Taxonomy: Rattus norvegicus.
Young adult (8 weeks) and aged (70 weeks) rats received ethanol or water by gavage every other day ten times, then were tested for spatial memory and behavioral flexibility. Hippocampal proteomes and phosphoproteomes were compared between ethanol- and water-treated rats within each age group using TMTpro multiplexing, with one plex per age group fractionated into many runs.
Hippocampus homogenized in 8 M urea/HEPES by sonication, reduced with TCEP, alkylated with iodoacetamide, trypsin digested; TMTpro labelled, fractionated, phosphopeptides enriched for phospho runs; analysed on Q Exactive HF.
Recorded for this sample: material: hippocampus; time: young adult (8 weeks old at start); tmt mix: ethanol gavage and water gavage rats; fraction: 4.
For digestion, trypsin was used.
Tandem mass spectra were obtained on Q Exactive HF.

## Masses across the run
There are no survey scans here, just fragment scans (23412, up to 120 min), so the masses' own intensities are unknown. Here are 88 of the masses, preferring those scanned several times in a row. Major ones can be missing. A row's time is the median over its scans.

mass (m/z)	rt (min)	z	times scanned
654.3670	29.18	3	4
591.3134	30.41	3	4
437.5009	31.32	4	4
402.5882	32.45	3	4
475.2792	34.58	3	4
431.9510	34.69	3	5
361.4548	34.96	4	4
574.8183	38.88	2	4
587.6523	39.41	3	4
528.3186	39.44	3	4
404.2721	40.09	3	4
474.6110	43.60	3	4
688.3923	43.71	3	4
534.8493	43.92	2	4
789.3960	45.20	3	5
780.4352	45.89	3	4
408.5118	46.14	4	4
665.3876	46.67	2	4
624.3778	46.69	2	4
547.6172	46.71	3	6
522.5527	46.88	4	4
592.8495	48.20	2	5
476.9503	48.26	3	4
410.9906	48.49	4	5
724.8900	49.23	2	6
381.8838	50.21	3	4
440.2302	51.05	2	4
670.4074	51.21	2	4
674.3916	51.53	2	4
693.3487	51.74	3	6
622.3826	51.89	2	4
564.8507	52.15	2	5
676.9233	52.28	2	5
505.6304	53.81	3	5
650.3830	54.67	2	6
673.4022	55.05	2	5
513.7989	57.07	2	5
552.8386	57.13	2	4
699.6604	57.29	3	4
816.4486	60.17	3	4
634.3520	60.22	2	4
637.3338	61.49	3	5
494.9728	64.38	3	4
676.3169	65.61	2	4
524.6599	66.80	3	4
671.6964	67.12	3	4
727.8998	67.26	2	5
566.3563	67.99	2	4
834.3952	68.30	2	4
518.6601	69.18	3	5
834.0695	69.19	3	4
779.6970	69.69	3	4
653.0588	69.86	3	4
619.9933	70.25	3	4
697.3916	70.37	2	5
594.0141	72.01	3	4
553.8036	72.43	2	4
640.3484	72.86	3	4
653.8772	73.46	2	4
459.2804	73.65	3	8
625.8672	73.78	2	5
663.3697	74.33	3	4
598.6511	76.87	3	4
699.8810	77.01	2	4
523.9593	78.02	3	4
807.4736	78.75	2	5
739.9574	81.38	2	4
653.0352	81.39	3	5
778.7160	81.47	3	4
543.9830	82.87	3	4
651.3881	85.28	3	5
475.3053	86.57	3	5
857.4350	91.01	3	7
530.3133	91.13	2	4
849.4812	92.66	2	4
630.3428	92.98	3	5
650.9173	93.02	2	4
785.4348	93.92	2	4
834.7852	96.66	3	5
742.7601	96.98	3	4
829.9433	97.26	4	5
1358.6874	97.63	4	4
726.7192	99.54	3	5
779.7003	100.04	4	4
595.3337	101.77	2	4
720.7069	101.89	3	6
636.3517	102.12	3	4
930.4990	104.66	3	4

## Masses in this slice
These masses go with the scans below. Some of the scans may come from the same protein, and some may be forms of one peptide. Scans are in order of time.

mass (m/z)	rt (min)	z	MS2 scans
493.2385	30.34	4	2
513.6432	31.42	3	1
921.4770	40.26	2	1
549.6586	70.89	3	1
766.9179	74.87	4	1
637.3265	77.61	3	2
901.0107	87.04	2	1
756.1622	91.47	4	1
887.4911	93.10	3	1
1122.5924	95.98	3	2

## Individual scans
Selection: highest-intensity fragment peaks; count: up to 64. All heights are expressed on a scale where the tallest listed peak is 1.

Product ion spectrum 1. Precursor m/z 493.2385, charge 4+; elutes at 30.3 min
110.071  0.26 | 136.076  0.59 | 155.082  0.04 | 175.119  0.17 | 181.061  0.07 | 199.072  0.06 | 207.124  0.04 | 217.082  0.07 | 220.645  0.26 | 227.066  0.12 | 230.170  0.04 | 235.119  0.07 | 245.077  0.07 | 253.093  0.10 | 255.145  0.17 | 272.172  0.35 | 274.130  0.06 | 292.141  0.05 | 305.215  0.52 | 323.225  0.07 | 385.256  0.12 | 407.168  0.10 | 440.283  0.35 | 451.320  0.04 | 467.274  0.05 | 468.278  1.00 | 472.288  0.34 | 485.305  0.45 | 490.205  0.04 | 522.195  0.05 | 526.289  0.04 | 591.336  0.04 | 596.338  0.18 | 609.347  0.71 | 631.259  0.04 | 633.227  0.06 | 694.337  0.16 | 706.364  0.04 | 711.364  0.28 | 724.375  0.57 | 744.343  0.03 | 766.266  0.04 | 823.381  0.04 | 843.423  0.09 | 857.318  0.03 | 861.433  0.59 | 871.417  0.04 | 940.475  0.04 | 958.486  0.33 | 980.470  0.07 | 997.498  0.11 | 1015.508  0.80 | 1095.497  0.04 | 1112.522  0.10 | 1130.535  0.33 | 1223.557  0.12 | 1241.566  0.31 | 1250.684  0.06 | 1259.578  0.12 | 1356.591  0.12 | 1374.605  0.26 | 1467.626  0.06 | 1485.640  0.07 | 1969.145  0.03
Top hit: [+304.2071]-YQDEDGPHDHSLPR
Confidence: 99%
Identified fragments:
110.071: imm. H
136.076: imm. Y
155.082: int. GP
175.119: y1
207.124: int. PH-CO
217.082: int. DE-CO
227.066: int. DE-H2O
235.119: int. PH
245.077: int. DE
253.093: int. HD
255.145: y2-NH3
272.172: y2
292.141: int. GPH
305.215: intact tag
385.256: y3
407.168: int. DGPH
440.283: a1
468.278: b1
472.288: y4
591.336: y5-H2O
596.338: b2
609.347: y5
694.337: b3-NH3
706.364: y6-H2O
711.364: b3
724.375: y6
823.381: b4-NH3
843.423: y7-H2O
861.433: y7
940.475: y8-H2O
958.486: y8
997.498: y9-H2O
1015.508: y9
1112.522: y10-H2O
1130.535: y10
1241.566: y11-H2O
1259.578: y11
1356.591: y12-H2O
1374.605: y12
1485.640: y13-NH3

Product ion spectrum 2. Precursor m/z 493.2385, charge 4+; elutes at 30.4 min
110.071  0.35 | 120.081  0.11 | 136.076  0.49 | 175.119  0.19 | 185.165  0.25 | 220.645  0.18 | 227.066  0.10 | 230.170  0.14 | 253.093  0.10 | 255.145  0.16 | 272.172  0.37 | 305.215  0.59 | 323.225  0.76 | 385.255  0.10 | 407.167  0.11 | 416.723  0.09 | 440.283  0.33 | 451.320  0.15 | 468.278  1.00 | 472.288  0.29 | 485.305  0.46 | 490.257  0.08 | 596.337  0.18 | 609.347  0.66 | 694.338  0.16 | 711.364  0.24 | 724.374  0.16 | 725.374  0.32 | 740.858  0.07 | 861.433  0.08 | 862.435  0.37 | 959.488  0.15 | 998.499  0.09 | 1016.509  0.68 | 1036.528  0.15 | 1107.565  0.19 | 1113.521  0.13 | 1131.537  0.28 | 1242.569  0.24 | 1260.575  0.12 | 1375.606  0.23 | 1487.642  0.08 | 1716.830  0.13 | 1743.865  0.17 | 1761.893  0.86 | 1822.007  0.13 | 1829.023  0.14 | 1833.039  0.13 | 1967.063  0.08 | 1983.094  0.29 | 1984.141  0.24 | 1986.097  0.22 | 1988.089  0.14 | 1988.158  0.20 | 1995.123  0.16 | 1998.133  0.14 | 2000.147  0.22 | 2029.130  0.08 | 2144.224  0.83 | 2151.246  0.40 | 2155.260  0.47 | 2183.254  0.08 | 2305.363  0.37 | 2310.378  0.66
The same precursor as scan 1 and at about the same time. Shared peaks include scan 1's b3, y1, y2, y3, y4, y5, y6 and y7.
Top hit: [+304.2071]-YQDEDGPHDHSLPR
Confidence: 99%
Identified fragments:
110.071: imm. H
136.076: imm. Y
175.119: y1
255.145: y2-NH3
272.172: y2
305.215: intact tag
385.255: y3
407.167: int. DGPH
440.283: a1
468.278: b1
472.288: y4
596.337: b2
609.347: y5
694.338: b3-NH3
711.364: b3
724.374: y6
861.433: y7

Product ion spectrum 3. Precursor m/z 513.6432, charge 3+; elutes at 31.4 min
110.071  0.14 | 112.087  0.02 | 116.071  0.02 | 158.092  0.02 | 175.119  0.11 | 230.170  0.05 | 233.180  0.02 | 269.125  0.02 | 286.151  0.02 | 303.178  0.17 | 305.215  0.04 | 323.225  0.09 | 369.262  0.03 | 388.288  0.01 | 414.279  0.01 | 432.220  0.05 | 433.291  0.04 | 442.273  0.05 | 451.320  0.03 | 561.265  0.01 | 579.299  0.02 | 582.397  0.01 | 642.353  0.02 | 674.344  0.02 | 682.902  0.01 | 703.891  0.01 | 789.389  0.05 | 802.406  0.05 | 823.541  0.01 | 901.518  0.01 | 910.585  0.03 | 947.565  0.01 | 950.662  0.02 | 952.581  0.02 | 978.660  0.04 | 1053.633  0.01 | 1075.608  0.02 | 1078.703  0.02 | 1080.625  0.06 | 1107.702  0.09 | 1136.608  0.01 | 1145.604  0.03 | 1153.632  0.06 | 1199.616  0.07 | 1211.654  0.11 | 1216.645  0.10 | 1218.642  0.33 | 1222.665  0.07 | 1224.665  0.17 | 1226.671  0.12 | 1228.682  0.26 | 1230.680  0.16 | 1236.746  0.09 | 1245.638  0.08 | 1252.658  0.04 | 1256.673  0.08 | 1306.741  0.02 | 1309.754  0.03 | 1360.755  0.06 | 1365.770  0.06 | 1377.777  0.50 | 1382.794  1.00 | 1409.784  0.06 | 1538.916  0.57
Top hit: [+304.2071]-K[+304.2071]QLEEQR
Confidence: 90%
Identified fragments:
112.087: imm. R-NH3
158.092: y1-NH3
175.119: y1
286.151: y2-NH3
303.178: y2
305.215: intact tag
369.262: b1 2+
432.220: y3
433.291: b2 2+
561.265: y4
674.344: y5
682.902: b6 2+
802.406: y6
950.662: a3
978.660: b3
1107.702: b4
1236.746: b5
1538.916: p

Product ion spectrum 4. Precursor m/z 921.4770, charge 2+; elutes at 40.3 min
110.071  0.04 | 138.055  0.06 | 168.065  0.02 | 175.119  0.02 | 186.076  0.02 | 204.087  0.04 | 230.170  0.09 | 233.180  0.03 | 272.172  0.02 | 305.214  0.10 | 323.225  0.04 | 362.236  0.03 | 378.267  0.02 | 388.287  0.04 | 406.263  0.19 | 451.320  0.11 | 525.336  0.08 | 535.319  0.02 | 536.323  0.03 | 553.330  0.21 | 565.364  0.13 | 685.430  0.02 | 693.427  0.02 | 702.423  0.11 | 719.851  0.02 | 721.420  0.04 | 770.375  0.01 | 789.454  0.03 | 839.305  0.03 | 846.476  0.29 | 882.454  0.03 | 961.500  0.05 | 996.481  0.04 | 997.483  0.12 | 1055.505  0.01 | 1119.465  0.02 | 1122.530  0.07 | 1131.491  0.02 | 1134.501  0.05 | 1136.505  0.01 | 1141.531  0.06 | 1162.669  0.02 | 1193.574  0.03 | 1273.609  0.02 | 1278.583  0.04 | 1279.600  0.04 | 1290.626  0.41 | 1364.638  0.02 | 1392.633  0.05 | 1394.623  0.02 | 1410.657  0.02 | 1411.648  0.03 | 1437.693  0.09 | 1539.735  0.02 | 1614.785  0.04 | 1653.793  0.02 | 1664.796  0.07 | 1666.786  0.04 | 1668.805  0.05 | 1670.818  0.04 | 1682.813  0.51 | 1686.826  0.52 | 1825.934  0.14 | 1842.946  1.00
Top hit: [+304.2071]-TFPAC[+57.0215]DGSHNK[+304.2071]
Confidence: 99%
Identified fragments:
110.071: imm. H
305.214: intact tag
378.267: a1
406.263: b1
451.320: y1
525.336: a2
535.319: b2-H2O
553.330: b2
565.364: y2
693.427: a4
702.423: y3
721.420: b4
789.454: y4
846.476: y5
961.500: y6
996.481: b6
1122.530: b8-H2O

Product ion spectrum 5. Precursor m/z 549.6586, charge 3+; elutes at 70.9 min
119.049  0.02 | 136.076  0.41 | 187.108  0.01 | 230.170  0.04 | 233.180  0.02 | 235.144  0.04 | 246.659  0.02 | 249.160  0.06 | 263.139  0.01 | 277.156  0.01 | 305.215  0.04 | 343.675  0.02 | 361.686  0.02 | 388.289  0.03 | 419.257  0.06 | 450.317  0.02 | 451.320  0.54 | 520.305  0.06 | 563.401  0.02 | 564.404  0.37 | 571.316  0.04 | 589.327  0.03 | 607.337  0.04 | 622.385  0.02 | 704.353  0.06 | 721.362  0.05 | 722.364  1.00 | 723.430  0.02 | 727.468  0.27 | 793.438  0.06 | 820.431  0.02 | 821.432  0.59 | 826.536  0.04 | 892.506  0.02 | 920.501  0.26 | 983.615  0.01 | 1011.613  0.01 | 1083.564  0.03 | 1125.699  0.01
Top hit: [+304.2071]-NTSDVVYLK[+304.2071]
Confidence: 99%
Identified fragments:
136.076: imm. Y
235.144: int. VY-CO
249.160: int. YL-CO
263.139: int. VY
277.156: int. YL
305.215: intact tag
419.257: b1
451.320: y1
520.305: b2
564.404: y2
589.327: b3-H2O
607.337: b3
704.353: b4-H2O
722.364: b4
727.468: y3
793.438: a5
821.432: b5
826.536: y4
892.506: a6
920.501: b6
1083.564: b7

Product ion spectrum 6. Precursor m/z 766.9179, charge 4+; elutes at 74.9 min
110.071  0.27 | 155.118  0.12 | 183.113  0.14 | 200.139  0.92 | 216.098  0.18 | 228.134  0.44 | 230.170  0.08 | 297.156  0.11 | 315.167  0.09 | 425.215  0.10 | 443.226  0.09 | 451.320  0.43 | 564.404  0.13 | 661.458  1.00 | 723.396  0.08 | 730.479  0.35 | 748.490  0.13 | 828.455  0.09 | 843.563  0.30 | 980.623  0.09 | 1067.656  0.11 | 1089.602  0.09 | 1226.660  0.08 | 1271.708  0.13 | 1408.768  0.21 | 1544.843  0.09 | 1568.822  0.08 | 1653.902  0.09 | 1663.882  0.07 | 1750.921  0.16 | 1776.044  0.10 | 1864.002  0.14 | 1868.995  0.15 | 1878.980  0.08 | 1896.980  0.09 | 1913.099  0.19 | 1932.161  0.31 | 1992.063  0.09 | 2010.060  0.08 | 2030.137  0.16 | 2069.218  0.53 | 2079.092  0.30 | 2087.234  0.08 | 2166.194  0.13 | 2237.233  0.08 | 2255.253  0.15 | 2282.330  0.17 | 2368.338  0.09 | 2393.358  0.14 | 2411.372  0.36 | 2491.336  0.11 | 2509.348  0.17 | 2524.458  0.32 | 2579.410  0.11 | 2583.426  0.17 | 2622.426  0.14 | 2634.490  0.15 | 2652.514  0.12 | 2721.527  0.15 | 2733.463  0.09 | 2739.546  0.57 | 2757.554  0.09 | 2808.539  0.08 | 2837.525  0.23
Top hit: [+304.2071]-NLSQIENVHGYVLQSHIS[+79.9663]PLK[+304.2071]
Confidence: 90%
Identified fragments:
110.071: imm. H
451.320: y1
564.404: y2
661.458: y3
730.479: y4-H3PO4
828.455: y4
843.563: y5-H3PO4
980.623: y6-H3PO4
1067.656: y7-H3PO4

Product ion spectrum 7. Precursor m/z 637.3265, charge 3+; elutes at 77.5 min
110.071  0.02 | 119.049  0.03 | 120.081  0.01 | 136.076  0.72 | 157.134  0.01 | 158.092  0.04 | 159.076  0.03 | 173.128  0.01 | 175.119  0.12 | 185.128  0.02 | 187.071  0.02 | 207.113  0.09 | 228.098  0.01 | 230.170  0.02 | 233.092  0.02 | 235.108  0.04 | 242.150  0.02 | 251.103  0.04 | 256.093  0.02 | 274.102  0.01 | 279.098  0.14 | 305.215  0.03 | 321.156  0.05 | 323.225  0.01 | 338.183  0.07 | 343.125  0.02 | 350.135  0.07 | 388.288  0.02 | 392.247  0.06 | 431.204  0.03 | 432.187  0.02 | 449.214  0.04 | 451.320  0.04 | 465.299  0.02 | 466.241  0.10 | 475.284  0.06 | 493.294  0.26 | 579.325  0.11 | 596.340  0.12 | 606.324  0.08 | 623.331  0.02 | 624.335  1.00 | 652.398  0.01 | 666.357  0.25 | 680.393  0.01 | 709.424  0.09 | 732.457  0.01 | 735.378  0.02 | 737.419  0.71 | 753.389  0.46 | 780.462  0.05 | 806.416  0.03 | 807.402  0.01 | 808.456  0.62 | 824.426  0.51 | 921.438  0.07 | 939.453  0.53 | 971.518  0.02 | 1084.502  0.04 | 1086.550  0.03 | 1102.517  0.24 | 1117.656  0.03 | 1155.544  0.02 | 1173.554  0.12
Top hit: [+304.2071]-STMLAYDASSIQYR
Confidence: 99%
Identified fragments:
136.076: imm. Y
157.134: int. LA-CO
158.092: y1-NH3
159.076: int. AS
175.119: y1
185.128: int. LA
187.071: int. DA
207.113: int. AY-CO
235.108: int. AY
242.150: int. IQ
251.103: int. YD-CO
256.093: int. DAS-H2O
274.102: int. DAS
279.098: int. YD
305.215: intact tag
321.156: y2-NH3
338.183: y2
350.135: int. AYD
392.247: b1
449.214: y3-NH3
465.299: a2
466.241: y3
475.284: b2-H2O
493.294: b2
579.325: y4
596.340: a3
606.324: b3-H2O
624.335: b3
666.357: y5
709.424: a4
735.378: y6-H2O
737.419: b4
753.389: y6
780.462: a5
806.416: y7-H2O
807.402: y7-NH3
808.456: b5
824.426: y7
921.438: y8-H2O
939.453: y8
971.518: b6
1084.502: y9-H2O
1086.550: b7
1102.517: y9
1155.544: y10-H2O
1173.554: y10

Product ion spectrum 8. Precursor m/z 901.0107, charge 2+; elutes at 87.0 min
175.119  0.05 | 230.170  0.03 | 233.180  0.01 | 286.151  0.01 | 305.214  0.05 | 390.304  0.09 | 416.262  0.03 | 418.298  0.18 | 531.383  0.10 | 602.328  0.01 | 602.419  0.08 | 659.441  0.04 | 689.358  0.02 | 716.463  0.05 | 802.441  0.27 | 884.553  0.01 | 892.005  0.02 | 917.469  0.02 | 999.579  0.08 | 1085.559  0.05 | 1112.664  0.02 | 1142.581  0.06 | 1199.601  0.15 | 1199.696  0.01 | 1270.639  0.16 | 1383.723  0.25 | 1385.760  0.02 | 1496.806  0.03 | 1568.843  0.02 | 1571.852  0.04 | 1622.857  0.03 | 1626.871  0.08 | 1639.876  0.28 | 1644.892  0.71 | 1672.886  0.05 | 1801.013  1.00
Top hit: [+304.2071]-ILAGGPADLSGELQR
Confidence: 99%
Identified fragments:
175.119: y1
286.151: y2-NH3
305.214: intact tag
390.304: a1
416.262: y3
418.298: b1
531.383: b2
602.328: y5
602.419: b3
659.441: b4
689.358: y6
716.463: b5
802.441: y7
884.553: b7
892.005: p-H2O 2+
917.469: y8
999.579: b8
1085.559: y10
1112.664: b9
1142.581: y11
1199.601: y12
1199.696: b10
1270.639: y13
1383.723: y14
1385.760: b12
1801.013: p

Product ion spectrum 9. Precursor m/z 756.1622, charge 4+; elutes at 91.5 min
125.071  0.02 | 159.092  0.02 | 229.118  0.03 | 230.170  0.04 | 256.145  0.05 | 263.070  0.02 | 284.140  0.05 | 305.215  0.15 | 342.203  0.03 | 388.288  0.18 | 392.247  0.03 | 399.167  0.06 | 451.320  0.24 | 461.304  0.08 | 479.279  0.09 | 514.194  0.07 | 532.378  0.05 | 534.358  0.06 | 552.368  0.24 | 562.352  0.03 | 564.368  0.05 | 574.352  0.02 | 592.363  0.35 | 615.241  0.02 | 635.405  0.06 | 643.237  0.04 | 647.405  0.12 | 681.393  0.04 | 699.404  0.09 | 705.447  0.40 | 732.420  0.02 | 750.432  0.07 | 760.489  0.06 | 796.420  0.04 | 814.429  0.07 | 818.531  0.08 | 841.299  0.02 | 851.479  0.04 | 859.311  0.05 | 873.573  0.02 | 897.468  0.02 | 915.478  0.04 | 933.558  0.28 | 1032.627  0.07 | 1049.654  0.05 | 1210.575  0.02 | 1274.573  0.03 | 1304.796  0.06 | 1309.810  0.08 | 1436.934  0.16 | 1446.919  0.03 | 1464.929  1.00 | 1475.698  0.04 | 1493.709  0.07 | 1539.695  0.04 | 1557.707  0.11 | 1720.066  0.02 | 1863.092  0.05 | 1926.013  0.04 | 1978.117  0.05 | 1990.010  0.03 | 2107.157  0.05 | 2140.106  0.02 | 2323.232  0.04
Top hit: [+304.2071]-SSILLDVK[+304.2071]PWDDETDM[+15.9949]TK[+304.2071]
Confidence: 99%
Identified fragments:
159.092: imm. W
229.118: int. LD
256.145: int. PW-CO
263.070: int. DM[+15.9949]
284.140: int. PW
305.215: intact tag
342.203: int. LLD
392.247: b1
399.167: int. PWD
451.320: y1
479.279: b2
514.194: int. PWDD
532.378: int. VK[+304.2071]
534.358: y2-H2O
552.368: y2
564.368: a3
574.352: b3-H2O
592.363: b3
635.405: y3-CH4SO
643.237: int. PWDDE
647.405: int. DVK[+304.2071]
681.393: y3-H2O
699.404: y3
705.447: b4
750.432: y4-CH4SO
760.489: int. LDVK[+304.2071]
796.420: y4-H2O
814.429: y4
818.531: b5
851.479: y5-CH4SO
897.468: y5-H2O
915.478: y5
933.558: b6
1032.627: b7
1210.575: y8-CH4SO
1274.573: y8
1436.934: a8
1446.919: b8-H2O
1464.929: b8
1493.709: y10-CH4SO
1539.695: y10-H2O
1557.707: y10
1863.092: b11
1926.013: y11-CH4SO
1978.117: b12
1990.010: y11
2107.157: b13
2140.106: y13-CH4SO
2323.232: b15

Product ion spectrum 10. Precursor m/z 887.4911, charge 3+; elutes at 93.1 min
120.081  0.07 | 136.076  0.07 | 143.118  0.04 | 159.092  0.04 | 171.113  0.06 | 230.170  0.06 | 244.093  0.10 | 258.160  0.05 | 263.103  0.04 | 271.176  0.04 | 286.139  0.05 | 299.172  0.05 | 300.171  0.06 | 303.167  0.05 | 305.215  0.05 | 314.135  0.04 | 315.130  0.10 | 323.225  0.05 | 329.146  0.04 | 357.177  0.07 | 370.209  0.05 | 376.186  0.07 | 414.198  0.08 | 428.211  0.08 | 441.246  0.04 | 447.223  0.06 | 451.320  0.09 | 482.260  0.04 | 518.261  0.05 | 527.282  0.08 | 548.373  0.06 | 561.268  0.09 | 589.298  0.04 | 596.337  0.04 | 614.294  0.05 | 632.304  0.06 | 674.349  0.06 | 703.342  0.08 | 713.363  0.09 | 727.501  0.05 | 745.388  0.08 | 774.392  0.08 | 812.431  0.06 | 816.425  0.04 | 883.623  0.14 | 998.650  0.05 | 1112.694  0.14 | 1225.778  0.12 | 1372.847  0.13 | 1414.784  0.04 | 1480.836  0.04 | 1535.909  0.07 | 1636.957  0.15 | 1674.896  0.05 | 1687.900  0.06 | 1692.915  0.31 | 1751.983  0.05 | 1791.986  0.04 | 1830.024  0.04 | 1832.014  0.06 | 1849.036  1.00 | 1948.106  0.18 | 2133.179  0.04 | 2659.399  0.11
Top hit: VADQLWVPDTYFLNDK[+304.2071]K[+304.2071]
Confidence: 99%
Identified fragments:
120.081: imm. F
136.076: imm. Y
143.118: a2
159.092: imm. W
171.113: b2
244.093: int. DQ
286.139: b3
300.171: int. LW
305.215: intact tag
314.135: int. PDT
315.130: int. ADQ
357.177: int. DQL
414.198: b4
428.211: int. ADQL
451.320: y1
527.282: b5
713.363: b6
812.431: b7
883.623: y2
998.650: y3
1112.694: y4
1225.778: y5
1372.847: y6
1535.909: y7
1636.957: y8
1751.983: y9
1832.014: y10-NH3
1849.036: y10
1948.106: y11

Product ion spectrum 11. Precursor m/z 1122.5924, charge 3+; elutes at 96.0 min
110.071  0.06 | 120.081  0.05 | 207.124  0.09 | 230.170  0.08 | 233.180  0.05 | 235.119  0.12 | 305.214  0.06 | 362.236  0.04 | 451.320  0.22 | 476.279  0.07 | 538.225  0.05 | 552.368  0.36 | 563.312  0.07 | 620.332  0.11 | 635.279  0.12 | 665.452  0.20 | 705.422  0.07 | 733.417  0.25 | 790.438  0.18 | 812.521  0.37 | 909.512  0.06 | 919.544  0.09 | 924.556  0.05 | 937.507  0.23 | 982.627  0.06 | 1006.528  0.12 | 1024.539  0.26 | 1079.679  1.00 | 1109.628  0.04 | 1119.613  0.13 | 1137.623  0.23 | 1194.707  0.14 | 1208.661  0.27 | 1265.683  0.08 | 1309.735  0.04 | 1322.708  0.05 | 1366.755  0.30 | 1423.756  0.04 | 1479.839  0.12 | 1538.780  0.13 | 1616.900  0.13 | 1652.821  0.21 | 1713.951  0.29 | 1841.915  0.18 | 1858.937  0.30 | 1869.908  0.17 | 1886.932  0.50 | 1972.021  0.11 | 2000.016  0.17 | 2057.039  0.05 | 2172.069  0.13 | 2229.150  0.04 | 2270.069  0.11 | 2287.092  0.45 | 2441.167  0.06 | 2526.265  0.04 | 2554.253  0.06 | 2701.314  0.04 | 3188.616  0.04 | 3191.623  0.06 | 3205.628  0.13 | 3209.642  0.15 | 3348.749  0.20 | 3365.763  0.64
Top hit: [+304.2071]-GNSGLGFSIAGGTDNPHIGDDPGIFITK[+304.2071]
Confidence: 99%
Identified fragments:
110.071: imm. H
120.081: imm. F
207.124: int. PH-CO
235.119: int. PH
305.214: intact tag
362.236: b1
451.320: y1
476.279: b2
552.368: y2
563.312: b3
620.332: b4
635.279: int. PHIGDD
665.452: y3
705.422: a5
733.417: b5
790.438: b6
812.521: y4
909.512: a7
937.507: b7
982.627: y6
1006.528: b8-H2O
1024.539: b8
1079.679: y7
1109.628: a9
1119.613: b9-H2O
1137.623: b9
1194.707: y8
1208.661: b10
1265.683: b11
1309.735: y9
1322.708: b12
1366.755: y10
1423.756: b13
1479.839: y11
1538.780: b14
1616.900: y12
1652.821: b15
1713.951: y13
1858.937: a17
1869.908: b17-NH3
1886.932: b17
1972.021: a18
2000.016: b18
2057.039: b19
2172.069: b20
2229.150: y19
2270.069: b21-NH3
2287.092: b21
2441.167: b23
2526.265: a24
2554.253: b24
2701.314: b25
3365.763: p

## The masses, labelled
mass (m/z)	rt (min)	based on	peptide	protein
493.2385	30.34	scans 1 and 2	[+304.2071]-YQDEDGPHDHSLPR	Dlg2
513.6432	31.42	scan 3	[+304.2071]-K[+304.2071]QLEEQR	Mink1
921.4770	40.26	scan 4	[+304.2071]-TFPAC[+57.0215]DGSHNK[+304.2071]	Cisd2
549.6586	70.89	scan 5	[+304.2071]-NTSDVVYLK[+304.2071]	Dlg2
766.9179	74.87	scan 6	[+304.2071]-NLSQIENVHGYVLQSHIS[+79.9663]PLK[+304.2071]	Dlg2
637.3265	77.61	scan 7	[+304.2071]-STMLAYDASSIQYR	Gabrb2
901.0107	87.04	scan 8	[+304.2071]-ILAGGPADLSGELQR	Dlg2
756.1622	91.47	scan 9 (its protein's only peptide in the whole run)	[+304.2071]-SSILLDVK[+304.2071]PWDDETDM[+15.9949]TK[+304.2071]	Eef1b2 (rests on one peptide)
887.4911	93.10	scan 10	VADQLWVPDTYFLNDK[+304.2071]K[+304.2071]	Gabrb2 (or a close relative)
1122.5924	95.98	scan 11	[+304.2071]-GNSGLGFSIAGGTDNPHIGDDPGIFITK[+304.2071]	Dlg2

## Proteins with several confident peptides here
- Scans 1, 2, 5, 6, 8 and 11: 5 peptides of Disks large homolog 2 (Dlg2, Q63622). These scans cover residues 18-31, 48-68, 104-131, 267-275 and 449-463 of its 852 residues.
- Scans 7 and 10: 2 peptides of Gamma-aminobutyric acid receptor subunit beta-2 (Gabrb2, P63138). These scans cover residues 111-127 and 391-404 of its 474 residues. 1 of the peptides could also come from a close relative.